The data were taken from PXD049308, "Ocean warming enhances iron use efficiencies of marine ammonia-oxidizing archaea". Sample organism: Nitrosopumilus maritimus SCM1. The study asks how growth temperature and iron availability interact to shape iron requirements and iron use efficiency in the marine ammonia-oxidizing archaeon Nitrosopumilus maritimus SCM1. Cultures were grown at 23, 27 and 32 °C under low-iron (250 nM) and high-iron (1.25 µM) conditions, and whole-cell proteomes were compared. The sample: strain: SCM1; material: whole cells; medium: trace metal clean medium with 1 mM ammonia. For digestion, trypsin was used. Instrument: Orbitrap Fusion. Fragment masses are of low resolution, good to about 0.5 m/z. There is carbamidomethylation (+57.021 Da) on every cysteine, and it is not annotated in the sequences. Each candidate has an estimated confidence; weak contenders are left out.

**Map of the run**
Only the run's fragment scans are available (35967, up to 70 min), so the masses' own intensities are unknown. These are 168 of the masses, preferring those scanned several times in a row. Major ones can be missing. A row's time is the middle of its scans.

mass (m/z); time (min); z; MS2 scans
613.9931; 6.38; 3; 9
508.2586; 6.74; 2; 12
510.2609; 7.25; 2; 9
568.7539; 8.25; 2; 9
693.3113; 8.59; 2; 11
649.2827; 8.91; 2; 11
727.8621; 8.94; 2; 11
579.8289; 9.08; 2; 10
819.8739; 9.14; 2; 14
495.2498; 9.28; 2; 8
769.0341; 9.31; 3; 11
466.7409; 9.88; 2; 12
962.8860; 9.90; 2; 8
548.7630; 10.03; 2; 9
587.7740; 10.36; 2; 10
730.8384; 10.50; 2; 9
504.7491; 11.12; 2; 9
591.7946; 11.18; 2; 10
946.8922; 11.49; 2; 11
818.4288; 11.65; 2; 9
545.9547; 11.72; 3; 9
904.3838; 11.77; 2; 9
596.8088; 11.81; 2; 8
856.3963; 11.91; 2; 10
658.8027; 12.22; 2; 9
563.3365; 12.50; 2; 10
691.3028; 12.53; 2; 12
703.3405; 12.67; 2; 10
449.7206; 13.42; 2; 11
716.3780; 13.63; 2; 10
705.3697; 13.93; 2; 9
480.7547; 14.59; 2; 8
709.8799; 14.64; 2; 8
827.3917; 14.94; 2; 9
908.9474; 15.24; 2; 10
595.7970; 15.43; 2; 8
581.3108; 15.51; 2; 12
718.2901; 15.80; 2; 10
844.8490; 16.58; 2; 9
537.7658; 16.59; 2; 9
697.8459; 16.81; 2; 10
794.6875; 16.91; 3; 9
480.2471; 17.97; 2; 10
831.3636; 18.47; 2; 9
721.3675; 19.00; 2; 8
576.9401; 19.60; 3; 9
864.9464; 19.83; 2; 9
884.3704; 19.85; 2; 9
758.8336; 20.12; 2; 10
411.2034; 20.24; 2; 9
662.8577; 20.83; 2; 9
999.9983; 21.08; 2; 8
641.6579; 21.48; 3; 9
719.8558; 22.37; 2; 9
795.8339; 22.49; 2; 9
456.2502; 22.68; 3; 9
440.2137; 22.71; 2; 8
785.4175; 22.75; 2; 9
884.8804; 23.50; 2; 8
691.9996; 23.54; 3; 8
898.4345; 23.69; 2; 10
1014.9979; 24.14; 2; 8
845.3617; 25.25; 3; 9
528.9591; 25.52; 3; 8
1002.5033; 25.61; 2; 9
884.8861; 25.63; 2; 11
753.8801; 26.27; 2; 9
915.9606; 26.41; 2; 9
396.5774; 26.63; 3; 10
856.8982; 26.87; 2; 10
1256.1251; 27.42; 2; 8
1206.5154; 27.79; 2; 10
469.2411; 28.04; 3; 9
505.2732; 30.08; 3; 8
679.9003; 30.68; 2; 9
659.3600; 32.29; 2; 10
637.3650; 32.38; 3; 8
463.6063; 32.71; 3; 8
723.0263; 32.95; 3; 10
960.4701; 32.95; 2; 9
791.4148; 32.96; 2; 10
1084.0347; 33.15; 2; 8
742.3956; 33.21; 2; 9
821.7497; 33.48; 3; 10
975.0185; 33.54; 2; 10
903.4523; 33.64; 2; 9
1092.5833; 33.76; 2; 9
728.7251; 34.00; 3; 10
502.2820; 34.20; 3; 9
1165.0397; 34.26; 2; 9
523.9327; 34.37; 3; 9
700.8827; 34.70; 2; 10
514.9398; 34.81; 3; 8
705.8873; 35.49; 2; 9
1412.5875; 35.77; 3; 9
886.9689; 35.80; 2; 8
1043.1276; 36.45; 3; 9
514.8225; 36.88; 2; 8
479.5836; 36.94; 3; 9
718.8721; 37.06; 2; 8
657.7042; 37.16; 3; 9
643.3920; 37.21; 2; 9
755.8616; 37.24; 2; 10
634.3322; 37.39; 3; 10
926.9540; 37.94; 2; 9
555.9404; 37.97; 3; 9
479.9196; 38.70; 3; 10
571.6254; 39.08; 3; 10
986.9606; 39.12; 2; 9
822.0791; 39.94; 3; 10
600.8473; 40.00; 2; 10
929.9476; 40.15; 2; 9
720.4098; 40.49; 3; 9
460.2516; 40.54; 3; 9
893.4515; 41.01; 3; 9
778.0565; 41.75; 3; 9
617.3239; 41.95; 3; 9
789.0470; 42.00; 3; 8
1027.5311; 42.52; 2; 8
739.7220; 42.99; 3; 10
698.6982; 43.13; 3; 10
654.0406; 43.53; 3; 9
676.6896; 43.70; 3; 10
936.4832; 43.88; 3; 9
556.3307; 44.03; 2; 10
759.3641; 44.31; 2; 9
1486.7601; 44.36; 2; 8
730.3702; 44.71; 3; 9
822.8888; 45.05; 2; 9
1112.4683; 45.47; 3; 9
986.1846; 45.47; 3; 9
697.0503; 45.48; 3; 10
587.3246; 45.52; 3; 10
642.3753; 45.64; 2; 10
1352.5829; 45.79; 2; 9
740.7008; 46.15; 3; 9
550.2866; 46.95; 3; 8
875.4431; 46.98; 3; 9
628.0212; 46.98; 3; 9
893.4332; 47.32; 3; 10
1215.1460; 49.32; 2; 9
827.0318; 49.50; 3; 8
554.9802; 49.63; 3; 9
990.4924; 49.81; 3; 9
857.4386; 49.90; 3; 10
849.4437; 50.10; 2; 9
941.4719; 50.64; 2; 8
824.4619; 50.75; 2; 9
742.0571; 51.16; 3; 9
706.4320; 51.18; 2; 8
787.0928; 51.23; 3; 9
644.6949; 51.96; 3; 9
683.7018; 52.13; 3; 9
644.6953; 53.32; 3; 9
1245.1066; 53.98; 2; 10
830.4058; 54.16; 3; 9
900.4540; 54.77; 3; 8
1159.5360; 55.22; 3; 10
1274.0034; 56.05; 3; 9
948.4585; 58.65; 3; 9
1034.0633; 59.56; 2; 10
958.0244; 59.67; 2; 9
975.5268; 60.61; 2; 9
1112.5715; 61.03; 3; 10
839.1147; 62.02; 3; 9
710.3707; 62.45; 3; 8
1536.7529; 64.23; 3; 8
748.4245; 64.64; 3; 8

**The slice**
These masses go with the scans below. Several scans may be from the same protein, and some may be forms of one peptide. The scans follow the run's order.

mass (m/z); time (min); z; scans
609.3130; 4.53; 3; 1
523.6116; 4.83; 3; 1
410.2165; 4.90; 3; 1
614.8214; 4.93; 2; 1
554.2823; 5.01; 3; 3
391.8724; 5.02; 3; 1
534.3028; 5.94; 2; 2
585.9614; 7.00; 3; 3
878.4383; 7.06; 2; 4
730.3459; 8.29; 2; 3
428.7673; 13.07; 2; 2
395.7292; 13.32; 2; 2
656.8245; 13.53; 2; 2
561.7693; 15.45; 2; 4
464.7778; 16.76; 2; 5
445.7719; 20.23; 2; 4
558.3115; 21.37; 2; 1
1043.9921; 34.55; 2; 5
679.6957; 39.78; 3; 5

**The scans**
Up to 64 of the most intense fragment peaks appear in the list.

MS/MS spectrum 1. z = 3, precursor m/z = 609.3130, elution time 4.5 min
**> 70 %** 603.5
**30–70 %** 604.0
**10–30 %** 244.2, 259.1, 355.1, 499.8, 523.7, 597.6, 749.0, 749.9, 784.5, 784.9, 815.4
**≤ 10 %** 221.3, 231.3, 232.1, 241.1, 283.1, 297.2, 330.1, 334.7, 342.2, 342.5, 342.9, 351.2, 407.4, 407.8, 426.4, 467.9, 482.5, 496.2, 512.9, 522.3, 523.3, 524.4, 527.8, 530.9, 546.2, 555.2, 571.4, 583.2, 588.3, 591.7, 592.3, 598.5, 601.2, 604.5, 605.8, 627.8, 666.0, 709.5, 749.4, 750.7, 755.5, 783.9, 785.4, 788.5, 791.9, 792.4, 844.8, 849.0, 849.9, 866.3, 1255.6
Peak annotations:
ion	m/z
b2-H2O	241.1
y2	244.2
b2	259.1
b3	330.1
y3-H2O	355.1
y13^3	499.8
y14^3	523.7
y10^2	601.2
precursor-H2O^3	603.5
y13^2	749.0
b7	755.5
y14^2	784.5
b14^2	791.9
y15^2	849.0
Top hit: EEAPAKEEKPSKEEPK (prob. 0.99)

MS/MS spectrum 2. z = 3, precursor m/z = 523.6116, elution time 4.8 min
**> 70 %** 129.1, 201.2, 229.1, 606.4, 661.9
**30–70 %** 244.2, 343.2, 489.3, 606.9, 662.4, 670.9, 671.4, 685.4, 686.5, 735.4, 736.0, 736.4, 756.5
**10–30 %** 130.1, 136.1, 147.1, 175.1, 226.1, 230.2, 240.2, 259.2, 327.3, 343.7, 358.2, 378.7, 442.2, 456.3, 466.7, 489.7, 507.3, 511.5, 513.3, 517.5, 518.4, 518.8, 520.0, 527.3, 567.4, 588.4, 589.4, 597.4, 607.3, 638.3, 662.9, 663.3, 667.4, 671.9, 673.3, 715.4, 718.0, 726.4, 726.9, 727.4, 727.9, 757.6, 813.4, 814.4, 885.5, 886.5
Peak annotations:
ion	m/z
y1-H2O	129.1
y1	147.1
a2	201.2
y2-H2O	226.1
b2	229.1
y2	244.2
b3	358.2
y7^2	378.7
y9^2	507.3
y5	588.4
y11^2	606.4
b6-NH3 or y6-H2O	667.4
y12^2	670.9
y6	685.4
y13^2	735.4
y7	756.5
y7+i	757.6
b7	813.4
y8	885.5
y8+i	886.5
Top hit: VEEPTKEAPSEKPK (prob. 0.99)

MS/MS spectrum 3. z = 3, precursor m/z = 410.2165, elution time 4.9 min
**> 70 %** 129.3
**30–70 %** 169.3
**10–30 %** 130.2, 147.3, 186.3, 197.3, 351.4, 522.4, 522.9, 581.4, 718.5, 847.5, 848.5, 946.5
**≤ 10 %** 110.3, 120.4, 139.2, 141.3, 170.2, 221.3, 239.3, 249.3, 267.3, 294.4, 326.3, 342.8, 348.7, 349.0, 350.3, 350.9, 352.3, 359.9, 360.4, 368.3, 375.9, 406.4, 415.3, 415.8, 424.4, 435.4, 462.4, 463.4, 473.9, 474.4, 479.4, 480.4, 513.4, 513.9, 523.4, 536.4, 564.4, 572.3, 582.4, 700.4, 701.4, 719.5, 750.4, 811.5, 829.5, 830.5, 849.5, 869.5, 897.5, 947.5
Peak annotations:
ion	m/z
Imm-H	110.3
y1-H2O	129.3
y1	147.3
b2-NH3	169.3
b2	186.3
y2	294.4
y3	351.4
y3+i	352.3
y6^2	359.9
y7^2	424.4
y4-H2O	462.4
y4-NH3	463.4
y8^2	473.9
y4	480.4
y9^2	522.4
y5	581.4
y5+i	582.4
y6	718.5
y6+i	719.5
y7-H2O	829.5
y7	847.5
y7+i	848.5
y8	946.5
y8+i	947.5
Top hit: GKPVEHTEGFK (prob. 0.99)

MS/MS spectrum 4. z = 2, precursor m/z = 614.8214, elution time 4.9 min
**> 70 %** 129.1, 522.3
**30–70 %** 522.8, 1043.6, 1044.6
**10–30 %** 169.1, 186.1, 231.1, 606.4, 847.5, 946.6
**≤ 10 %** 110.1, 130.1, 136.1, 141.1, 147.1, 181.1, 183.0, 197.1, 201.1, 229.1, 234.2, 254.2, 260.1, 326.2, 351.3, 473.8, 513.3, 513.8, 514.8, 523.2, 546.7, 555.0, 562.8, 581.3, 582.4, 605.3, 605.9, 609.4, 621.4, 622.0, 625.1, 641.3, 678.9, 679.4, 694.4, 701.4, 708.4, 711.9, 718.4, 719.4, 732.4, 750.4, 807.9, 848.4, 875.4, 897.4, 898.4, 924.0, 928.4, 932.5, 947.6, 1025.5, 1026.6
Same neutral mass as scan 3, in a different charge state and at about the same time. Shared peaks include that scan's y1, y3, y5, y6, y7, y8, y8^2 and y9^2.
Peak annotations:
ion	m/z
Imm-H	110.1
y1-H2O	129.1
y1	147.1
b2-NH3	169.1
b2	186.1
y3	351.3
y8^2	473.8
y9^2	522.3
y5	581.3
precursor-H2O^2	605.9
y6-NH3	701.4
y6	718.4
y6+i	719.4
b7-NH3	732.4
y7	847.5
y7+i	848.4
y8	946.6
y8+i	947.6
y9-H2O	1025.5
y9-NH3	1026.6
y9	1043.6
y9+i	1044.6
Top hit: GKPVEHTEGFK (prob. 0.99)

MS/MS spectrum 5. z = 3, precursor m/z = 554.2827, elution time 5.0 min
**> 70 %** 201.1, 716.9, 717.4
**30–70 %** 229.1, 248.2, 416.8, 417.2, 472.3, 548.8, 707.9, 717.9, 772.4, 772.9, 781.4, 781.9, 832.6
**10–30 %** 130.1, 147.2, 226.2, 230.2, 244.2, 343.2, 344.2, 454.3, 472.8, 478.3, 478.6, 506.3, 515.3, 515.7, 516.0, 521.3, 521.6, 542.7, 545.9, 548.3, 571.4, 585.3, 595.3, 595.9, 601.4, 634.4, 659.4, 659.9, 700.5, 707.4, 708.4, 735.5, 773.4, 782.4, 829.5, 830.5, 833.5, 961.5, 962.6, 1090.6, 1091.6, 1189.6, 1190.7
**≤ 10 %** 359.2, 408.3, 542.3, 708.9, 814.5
Peak annotations:
ion	m/z
y1-NH3	130.1
y1	147.2
a2	201.1
b2	229.1
y2	248.2
b3	344.2
y3-H2O	359.2
y7^2	416.8
b4-H2O	454.3
b4	472.3
y12^3	478.6
y4	506.3
y13^3	521.6
y9^2	545.9
precursor-H2O^3	548.3
b5	571.4
y10^2	595.3
y5	634.4
y11^2	659.4
b6	700.5
b12^2	707.4
y12^2	716.9
y6	735.5
y13^2	781.4
y7-H2O	814.5
b7	829.5
b7+i	830.5
y7	832.6
y7+i	833.5
y8	961.5
y8+i	962.6
y9	1090.6
y9+i	1091.6
y10	1189.6
y10+i	1190.7
Top hit: VEDKVEEPTKEETK (prob. 0.99)

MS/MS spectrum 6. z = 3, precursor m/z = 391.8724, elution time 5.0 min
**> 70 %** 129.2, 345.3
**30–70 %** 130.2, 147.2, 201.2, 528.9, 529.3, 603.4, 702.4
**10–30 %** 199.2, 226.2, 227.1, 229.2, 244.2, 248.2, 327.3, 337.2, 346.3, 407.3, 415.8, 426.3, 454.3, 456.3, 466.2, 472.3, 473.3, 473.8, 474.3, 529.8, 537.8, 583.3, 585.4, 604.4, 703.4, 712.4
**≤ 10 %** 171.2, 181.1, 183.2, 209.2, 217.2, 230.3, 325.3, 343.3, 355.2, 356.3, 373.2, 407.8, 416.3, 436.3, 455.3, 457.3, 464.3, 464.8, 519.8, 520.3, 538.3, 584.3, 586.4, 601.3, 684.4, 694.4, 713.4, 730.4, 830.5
Against scan 5, the neutral mass is about 487.23 Da lighter. Recurring here: scan 5's b2, b4, y1 and y2. Shifted by that mass, divided by the ion's charge: that scan's y7 to 345.3 (y3 here), y8 to 474.3 (y4 here), y9 to 603.4 (y5 here), y10 to 702.4 (y6 here), y12^2 to 473.3 (y8^2 here).
Peak annotations:
ion	m/z
y1-H2O	129.2
y1	147.2
a2	201.2
b2	229.2
y2	248.2
y3	345.3
y4-H2O	456.3
b4	472.3
y8^2	473.3
y4	474.3
y9-H2O^2	528.9
y9^2	537.8
y5	603.4
y5+i	604.4
y6-H2O	684.4
y6	702.4
y6+i	703.4
y7	830.5
Top hit: VEDKVEEPTK (prob. 0.99)

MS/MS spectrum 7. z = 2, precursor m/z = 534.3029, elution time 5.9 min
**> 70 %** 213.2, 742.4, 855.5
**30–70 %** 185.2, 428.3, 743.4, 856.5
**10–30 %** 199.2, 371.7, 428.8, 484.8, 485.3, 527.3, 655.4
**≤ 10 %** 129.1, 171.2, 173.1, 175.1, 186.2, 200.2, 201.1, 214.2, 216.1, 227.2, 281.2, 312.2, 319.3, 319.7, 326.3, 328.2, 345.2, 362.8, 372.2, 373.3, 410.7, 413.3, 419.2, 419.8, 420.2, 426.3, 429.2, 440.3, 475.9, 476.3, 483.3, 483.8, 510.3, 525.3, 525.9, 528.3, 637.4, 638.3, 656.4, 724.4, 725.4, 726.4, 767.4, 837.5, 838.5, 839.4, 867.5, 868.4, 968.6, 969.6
Peak annotations:
ion	m/z
y1	175.1
a2	185.2
b2	213.2
y2	312.2
b3	326.3
y5^2	328.2
y6^2	371.7
b4	413.3
y7^2	428.3
y3	440.3
y8^2	484.8
y4-NH3	510.3
precursor-H2O^2	525.3
y4	527.3
y4+i	528.3
y5-H2O	637.4
y5-NH3	638.3
y5	655.4
y5+i	656.4
y6-H2O	724.4
y6-NH3	725.4
y6-NH3+i	726.4
y6	742.4
y6+i	743.4
y7-H2O	837.5
y7-NH3	838.5
y7-NH3+i	839.4
y7	855.5
y7+i	856.5
y8	968.6
y8+i	969.6
Top hit: VLLSQSQHR (prob. 0.99)

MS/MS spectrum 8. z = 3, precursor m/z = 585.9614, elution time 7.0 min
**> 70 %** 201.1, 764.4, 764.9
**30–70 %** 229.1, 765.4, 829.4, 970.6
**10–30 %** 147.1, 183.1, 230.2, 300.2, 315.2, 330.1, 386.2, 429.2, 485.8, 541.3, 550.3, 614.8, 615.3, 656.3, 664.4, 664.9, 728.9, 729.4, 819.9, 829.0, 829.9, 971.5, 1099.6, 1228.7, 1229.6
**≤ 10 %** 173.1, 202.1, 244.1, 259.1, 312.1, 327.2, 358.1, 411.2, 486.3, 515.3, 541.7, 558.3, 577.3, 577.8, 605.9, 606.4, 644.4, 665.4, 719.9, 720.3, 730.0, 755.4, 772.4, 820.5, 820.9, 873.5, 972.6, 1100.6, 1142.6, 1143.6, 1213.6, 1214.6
Peak annotations:
ion	m/z
y1	147.1
a2	201.1
b2	229.1
b3	300.2
y3	315.2
y4	386.2
b4-H2O	411.2
b4	429.2
y9^2	485.8
y5	515.3
y10-H2O^2	541.3
y10^2	550.3
y11-H2O^2	605.9
y11^2	614.8
y6	644.4
y12^2	664.4
y13-H2O^2	719.9
y13^2	728.9
y14^2	764.4
y7	772.4
y15-H2O^2	819.9
y15^2	829.0
y8	873.5
y9	970.6
y9+i	971.5
y10	1099.6
y10+i	1100.6
y11	1228.7
y11+i	1229.6
Top hit: VEAEVEEPTKEEAPAK (prob. 0.99)

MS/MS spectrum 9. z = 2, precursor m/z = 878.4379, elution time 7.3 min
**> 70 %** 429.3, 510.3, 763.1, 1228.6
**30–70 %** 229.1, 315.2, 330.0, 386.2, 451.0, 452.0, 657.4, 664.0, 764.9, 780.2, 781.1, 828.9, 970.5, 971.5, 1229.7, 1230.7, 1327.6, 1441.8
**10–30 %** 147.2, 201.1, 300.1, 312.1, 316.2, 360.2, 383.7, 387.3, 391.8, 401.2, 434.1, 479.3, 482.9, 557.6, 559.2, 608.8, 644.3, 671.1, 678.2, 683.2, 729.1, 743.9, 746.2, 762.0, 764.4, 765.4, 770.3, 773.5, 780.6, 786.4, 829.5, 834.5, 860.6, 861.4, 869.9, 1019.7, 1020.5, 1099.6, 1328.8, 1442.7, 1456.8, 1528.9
The same neutral mass as scan 8, at another charge and at about the same time. The peaks in common include that scan's y3, y4, y6, y9, y10, y11, y13^2 and y15^2.
Peak annotations:
ion	m/z
y1	147.2
a2 or y2-NH3	201.1
b2	229.1
b3	300.1
y3	315.2
y4	386.2
a4	401.2
b4	429.3
b5-H2O	510.3
y6	644.3
b6	657.4
y13^2	729.1
b7	786.4
y15^2	828.9
y9	970.5
y9+i	971.5
y10	1099.6
y11	1228.6
y11+i	1229.7
y12	1327.6
y12+i	1328.8
b13	1441.8
b13+i	1442.7
y13	1456.8
Top hit: VEAEVEEPTKEEAPAK (prob. 0.99)

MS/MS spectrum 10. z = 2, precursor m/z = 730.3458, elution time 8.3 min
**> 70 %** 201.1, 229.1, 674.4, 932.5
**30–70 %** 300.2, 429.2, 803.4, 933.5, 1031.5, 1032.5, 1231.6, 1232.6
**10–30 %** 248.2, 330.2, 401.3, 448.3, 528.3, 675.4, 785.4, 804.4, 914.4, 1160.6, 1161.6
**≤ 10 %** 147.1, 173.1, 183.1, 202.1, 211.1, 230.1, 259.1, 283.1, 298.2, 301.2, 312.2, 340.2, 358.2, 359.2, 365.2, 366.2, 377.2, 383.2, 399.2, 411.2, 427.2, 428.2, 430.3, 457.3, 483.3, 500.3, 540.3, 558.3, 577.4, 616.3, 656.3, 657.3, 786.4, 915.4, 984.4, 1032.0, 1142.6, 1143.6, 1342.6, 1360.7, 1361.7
Peak annotations:
ion	m/z
y1	147.1
a2	201.1
b2-H2O	211.1
b2	229.1
y2	248.2
b3-NH3	283.1
b3	300.2
y3	377.2
a4	401.3
b4-H2O	411.2
b4	429.2
y4	448.3
a5	500.3
b5	528.3
y5	577.4
y11^2	616.3
y6-H2O	656.3
b6	657.3
y6	674.4
y6+i	675.4
y7-H2O	785.4
y7	803.4
y7+i	804.4
y8-H2O	914.4
y8	932.5
y8+i	933.5
a9	984.4
y9	1031.5
y10-H2O	1142.6
y10	1160.6
y10+i	1161.6
y11	1231.6
y11+i	1232.6
y12-H2O	1342.6
y12	1360.7
y12+i	1361.7
Top hit: VEAEVEEPEAETK (prob. 0.99)

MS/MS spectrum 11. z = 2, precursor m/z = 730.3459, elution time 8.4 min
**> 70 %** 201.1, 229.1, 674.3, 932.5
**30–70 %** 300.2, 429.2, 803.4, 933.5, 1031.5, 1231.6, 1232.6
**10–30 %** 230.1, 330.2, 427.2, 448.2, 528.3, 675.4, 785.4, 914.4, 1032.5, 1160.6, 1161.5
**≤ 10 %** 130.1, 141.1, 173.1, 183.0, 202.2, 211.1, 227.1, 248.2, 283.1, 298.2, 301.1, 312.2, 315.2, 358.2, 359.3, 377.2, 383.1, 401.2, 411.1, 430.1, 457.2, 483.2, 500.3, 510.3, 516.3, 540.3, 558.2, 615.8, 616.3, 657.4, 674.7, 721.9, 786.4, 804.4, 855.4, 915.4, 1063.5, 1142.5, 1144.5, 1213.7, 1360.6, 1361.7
The same precursor as scan 10 and at about the same time. Recurring here: that scan's y6, y7, y8, y9, y10, y11, y11^2 and y12.
Peak annotations:
ion	m/z
y1-NH3	130.1
a2	201.1
b2-H2O	211.1
b2	229.1
y2	248.2
b3-NH3	283.1
b3	300.2
y3	377.2
a4	401.2
b4-H2O	411.1
b4	429.2
b4+i	430.1
y4	448.2
a5	500.3
b5-H2O	510.3
y9^2	516.3
b5	528.3
y11^2	616.3
y6	674.3
y7-H2O	785.4
y7	803.4
y7+i	804.4
a8	855.4
y8-H2O	914.4
y8	932.5
y8+i	933.5
y9	1031.5
y9+i	1032.5
y10-H2O	1142.5
y10	1160.6
y10+i	1161.5
y11-H2O	1213.7
y11	1231.6
y11+i	1232.6
y12	1360.6
y12+i	1361.7
Top hit: VEAEVEEPEAETK (prob. 0.99)

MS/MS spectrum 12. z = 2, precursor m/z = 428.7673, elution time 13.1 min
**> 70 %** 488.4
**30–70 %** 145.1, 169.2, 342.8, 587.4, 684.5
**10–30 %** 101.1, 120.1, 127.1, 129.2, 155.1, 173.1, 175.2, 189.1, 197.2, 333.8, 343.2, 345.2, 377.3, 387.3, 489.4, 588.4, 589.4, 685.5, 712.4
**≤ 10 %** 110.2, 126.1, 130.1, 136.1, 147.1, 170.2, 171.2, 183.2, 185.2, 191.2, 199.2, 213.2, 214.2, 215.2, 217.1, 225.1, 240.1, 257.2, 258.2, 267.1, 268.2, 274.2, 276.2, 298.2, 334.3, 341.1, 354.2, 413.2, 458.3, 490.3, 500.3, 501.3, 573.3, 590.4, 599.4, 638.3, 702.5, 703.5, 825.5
Peak annotations:
ion	m/z
a2	145.1
b2-H2O	155.1
b2	173.1
y1	175.2
y2-NH3	257.2
y2	274.2
y6^2	342.8
y3	387.3
y4	488.4
y4+i	489.4
y5	587.4
y5+i	588.4
y6	684.5
y6+i	685.5
Top hit: TAPVTLVR (prob. 0.99)

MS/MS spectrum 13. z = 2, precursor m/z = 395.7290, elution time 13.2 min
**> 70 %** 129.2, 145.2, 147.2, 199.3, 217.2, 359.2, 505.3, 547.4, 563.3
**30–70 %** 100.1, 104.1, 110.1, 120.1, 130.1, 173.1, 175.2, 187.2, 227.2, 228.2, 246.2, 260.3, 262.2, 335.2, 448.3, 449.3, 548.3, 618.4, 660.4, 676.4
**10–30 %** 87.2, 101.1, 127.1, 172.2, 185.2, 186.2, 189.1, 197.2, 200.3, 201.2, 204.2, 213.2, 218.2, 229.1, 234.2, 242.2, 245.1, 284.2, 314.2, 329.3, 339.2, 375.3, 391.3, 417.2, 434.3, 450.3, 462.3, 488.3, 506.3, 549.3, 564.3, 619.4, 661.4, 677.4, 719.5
Peak annotations:
ion	m/z
Imm-M	104.1
y1-H2O	129.2
a2	145.2
y1	147.2
b2	173.1
y2-H2O	242.2
y2	260.3
y3	391.3
y4-NH3	488.3
y4	505.3
y4+i	506.3
y5	618.4
y5+i	619.4
y6	719.5
Top hit: ATINMIK (prob. 0.99)

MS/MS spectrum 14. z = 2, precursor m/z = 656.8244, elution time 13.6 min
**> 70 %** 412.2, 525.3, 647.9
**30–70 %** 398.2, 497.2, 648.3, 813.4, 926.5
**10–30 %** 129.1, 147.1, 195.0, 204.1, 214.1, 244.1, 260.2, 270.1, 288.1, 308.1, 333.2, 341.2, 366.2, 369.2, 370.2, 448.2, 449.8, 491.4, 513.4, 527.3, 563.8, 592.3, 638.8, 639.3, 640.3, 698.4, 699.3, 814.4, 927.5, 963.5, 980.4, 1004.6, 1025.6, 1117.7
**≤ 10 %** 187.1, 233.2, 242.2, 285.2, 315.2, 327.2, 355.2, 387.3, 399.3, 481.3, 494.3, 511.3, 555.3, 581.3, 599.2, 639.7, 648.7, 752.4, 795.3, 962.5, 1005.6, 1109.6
Peak annotations:
ion	m/z
y1-H2O	129.1
y1	147.1
b2	187.1
y2	204.1
a3	260.2
b3-H2O	270.1
b3	288.1
y3-H2O	315.2
y3	333.2
b4-H2O	369.2
b4	387.3
y7-H2O^2	398.2
y4	448.2
y9^2	513.4
y10^2	563.8
y11^2	592.3
precursor-H2O^2	647.9
y6	698.4
y6+i	699.3
b7	752.4
y7-H2O	795.3
y7	813.4
y7+i	814.4
y8	926.5
y8+i	927.5
b9-H2O	962.5
b9	980.4
y9	1025.6
b10 or y10-NH3	1109.6
Top hit: EGTVIDHIDEGK (prob. 0.99)

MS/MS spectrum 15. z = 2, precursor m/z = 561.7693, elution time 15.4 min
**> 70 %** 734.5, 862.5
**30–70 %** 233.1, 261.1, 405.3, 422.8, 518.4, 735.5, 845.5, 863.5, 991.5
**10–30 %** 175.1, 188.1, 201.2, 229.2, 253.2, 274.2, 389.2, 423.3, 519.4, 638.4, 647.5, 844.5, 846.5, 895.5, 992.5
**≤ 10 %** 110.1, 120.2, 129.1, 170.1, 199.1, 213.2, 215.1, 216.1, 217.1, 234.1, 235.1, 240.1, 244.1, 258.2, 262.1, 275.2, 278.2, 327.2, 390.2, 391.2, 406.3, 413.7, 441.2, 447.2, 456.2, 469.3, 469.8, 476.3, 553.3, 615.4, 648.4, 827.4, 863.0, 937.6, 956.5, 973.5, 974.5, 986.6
Peak annotations:
ion	m/z
y1	175.1
a2	233.1
b2	261.1
y2	274.2
b3	389.2
b3+i	390.2
y3	405.3
y3+i	406.3
b4	476.3
y4	518.4
y4+i	519.4
y5	647.5
y5+i	648.4
y6	734.5
y6+i	735.5
y7-H2O	844.5
y7-NH3	845.5
y7-NH3+i	846.5
y7	862.5
y8-H2O	973.5
y8	991.5
y8+i	992.5
Top hit: MEQSELMVR (prob. 0.99)

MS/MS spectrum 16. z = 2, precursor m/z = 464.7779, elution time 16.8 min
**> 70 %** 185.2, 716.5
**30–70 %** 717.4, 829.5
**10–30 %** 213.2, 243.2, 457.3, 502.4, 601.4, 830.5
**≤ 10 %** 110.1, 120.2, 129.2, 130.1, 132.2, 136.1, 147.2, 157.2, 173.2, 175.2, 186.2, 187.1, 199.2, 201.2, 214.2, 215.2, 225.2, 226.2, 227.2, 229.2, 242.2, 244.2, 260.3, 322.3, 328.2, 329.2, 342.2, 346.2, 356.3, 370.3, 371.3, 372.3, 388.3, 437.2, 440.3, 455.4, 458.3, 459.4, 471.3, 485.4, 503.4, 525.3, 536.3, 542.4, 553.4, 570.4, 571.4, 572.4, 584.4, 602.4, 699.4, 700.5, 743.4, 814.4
Peak annotations:
ion	m/z
y1-H2O	129.2
y1	147.2
a2	185.2
b2	213.2
y2-H2O	242.2
y2-NH3	243.2
y2	260.3
b3	328.2
y3-H2O	370.3
y3-NH3	371.3
y3	388.3
y4-NH3	485.4
y4	502.4
y4+i	503.4
y5-NH3	584.4
y5	601.4
y5+i	602.4
y6-NH3	699.4
y6-NH3+i	700.5
y6	716.5
y6+i	717.4
y7	829.5
y7+i	830.5
Top hit: VLDVNQLK (prob. 0.99)

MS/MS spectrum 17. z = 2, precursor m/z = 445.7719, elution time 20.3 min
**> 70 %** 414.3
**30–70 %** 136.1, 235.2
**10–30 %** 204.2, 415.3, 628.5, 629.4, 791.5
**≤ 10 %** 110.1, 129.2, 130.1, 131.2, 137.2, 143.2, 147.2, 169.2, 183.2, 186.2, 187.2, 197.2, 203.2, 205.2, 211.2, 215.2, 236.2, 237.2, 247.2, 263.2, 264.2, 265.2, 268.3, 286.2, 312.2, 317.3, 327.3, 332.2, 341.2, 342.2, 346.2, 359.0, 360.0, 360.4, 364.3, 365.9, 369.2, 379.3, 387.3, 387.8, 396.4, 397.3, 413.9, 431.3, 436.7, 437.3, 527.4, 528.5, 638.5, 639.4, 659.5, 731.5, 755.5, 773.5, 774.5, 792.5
Peak annotations:
ion	m/z
y1-H2O	129.2
Imm-Y	136.1
y1	147.2
y2-H2O	186.2
y2-NH3	187.2
y2	204.2
a2	235.2
b2	263.2
y3	317.3
b3-H2O	346.2
b3	364.3
y4	414.3
y4+i	415.3
y5	527.4
y5+i	528.5
y6	628.5
y6+i	629.4
y7-H2O	773.5
y7	791.5
y7+i	792.5
Top hit: VYTIPLGK (prob. 0.99)

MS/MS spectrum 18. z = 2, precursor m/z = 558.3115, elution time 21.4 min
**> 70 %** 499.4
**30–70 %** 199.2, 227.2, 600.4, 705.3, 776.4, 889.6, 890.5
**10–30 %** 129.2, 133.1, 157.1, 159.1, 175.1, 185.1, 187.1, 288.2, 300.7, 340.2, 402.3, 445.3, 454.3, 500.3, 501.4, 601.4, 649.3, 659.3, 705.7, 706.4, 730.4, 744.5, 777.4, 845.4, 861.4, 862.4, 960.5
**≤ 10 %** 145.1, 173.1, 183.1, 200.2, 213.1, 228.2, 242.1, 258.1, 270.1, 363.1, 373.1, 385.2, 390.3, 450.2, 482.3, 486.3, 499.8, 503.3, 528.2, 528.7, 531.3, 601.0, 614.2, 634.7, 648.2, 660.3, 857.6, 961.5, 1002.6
Peak annotations:
ion	m/z
y1-H2O	129.2
a2	199.2
b2	227.2
y2-H2O	258.1
b3	340.2
y3	363.1
y9^2	445.3
b5-H2O	450.2
y6	648.2
y7	705.3
y8	776.4
y8+i	777.4
y9	889.6
y9+i	890.5
y10	1002.6
Top hit: LILAGGPMSEK (prob. 0.99)

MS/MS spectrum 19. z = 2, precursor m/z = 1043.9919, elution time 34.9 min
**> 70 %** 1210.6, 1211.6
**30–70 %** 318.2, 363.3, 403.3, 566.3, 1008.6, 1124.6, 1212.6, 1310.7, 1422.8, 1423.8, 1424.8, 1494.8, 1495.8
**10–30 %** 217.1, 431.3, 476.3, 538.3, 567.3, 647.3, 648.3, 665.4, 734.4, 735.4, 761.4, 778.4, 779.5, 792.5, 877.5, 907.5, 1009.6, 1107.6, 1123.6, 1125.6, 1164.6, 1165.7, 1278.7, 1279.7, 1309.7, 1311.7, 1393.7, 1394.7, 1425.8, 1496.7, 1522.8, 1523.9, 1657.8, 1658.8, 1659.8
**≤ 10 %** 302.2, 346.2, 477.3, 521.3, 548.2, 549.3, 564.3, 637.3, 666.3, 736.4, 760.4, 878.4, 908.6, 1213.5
Peak annotations:
ion	m/z
b2	217.1
a3	318.2
b3	346.2
y3	363.3
b4	403.3
y4	476.3
a5	538.3
b5-H2O	548.2
b5	566.3
b5+i	567.3
a6	637.3
b6-H2O	647.3
b6-NH3	648.3
b6	665.4
b6+i	666.3
y6	734.4
b7-H2O	760.4
y13^2 or b7-NH3	761.4
b7	778.4
b7+i	779.5
b8	877.5
y9	1123.6
y10	1210.6
y11	1309.7
y12	1422.8
Top hit: TDEGYVLVSPYEEEIESK (prob. 0.99)

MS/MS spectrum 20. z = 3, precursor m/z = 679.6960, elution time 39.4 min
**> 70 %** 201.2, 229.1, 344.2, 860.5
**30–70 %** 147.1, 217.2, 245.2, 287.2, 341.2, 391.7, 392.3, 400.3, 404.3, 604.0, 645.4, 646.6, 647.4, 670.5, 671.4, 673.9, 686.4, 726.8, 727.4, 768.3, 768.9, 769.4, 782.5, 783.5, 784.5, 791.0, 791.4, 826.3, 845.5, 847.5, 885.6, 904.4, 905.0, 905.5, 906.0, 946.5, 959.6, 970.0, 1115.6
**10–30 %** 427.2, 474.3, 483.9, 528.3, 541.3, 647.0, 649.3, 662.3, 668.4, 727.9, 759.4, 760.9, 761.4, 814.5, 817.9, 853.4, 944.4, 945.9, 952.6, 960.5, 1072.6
Peak annotations:
ion	m/z
y1	147.1
a2	201.2
b2	229.1
b3	344.2
y3	404.3
y7^2	427.2
y8^2	483.9
y9^2	541.3
y15^3	604.0
y5	645.4
y16^3	647.0
y11^2	670.5
precursor-H2O^3	673.9
y12^2	726.8
b13^2	760.9
y6	782.5
y13^2	791.0
y14^2	847.5
y7	853.4
y15^2	905.0
b16^2	945.9
Top hit: VEDIKIEEDLAHQIWAK (prob. 0.99)

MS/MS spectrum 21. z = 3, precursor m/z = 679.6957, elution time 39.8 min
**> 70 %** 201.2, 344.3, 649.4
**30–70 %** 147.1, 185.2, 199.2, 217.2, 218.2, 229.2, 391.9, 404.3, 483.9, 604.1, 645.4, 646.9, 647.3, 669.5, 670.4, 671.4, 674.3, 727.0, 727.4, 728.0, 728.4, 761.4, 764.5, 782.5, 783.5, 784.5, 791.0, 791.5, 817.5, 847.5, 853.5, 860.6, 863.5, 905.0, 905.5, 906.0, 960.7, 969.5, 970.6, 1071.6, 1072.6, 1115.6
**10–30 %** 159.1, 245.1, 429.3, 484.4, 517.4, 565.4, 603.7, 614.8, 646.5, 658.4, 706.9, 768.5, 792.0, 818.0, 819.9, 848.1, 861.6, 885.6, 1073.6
The same precursor as scan 20 and at about the same time. Recurring here: that scan's y7, y8^2, y11^2, y12^2, y13^2, y14^2, y15^2 and y15^3.
Peak annotations:
ion	m/z
y1	147.1
Imm-W	159.1
a2	201.2
y2	218.2
b2	229.2
b3	344.3
y3	404.3
a4	429.3
y8^2	483.9
y4	517.4
y14^3	565.4
y15^3	603.7
y5	645.4
y5+i	646.5
y11^2	670.4
y12^2	727.0
y6-H2O	764.5
y6	782.5
y6+i	783.5
y13^2	791.0
b14^2	817.5
y14^2	847.5
y7	853.5
y15^2	905.0
y16^2	969.5
b9	1071.6
Top hit: VEDIKIEEDLAHQIWAK (prob. 0.99)

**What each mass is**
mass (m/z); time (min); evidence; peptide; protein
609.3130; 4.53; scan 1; EEAPAKEEKPSKEEPK; rpl31e
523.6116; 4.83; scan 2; VEEPTKEAPSEKPK; rpl31e
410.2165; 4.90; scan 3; GKPVEHTEGFK; Glycosyl transferase family 4 (A9A312)
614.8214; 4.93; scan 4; GKPVEHTEGFK; Glycosyl transferase family 4 (A9A312)
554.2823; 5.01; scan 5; VEDKVEEPTKEETK; rpl31e
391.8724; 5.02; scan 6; VEDKVEEPTK; rpl31e
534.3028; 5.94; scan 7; VLLSQSQHR; rpl31e
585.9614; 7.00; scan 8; VEAEVEEPTKEEAPAK; rpl31e
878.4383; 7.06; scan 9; VEAEVEEPTKEEAPAK; rpl31e
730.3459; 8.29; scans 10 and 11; VEAEVEEPEAETK; rpl31e
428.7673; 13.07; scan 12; TAPVTLVR; Glycosyl transferase family 4 (A9A312)
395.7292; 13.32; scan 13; ATINMIK; pyrI
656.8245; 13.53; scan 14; EGTVIDHIDEGK; pyrI
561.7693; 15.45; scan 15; MEQSELMVR; pyrI
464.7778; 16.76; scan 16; VLDVNQLK; pyrI
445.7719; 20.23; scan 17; VYTIPLGK; rpl31e
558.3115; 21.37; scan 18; LILAGGPMSEK; Glycosyl transferase family 4 (A9A312)
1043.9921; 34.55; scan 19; TDEGYVLVSPYEEEIESK; rpl31e
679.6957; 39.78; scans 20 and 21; VEDIKIEEDLAHQIWAK; rpl31e

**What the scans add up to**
- Scans 1, 2, 5, 6, 7, 8, 9, 10, 11, 17, 19, 20 and 21: 10 peptides of Large ribosomal subunit protein eL31 (rpl31e, A9A1I0). These scans cover residues 8-24, 42-58, 74-91, 101-153 and 169-182 of its 187 residues.
- Scans 3, 4, 12 and 18: 3 peptides of Glycosyl transferase family 4 (Nmar_0244, A9A312). These scans cover residues 266-276 and 284-302 of its 330 residues.
- Scans 13, 14, 15 and 16: 4 peptides of Aspartate carbamoyltransferase regulatory chain (pyrI, A9A2Q6). These scans cover residues 1-9, 13-24, 81-87 and 144-151 of its 153 residues.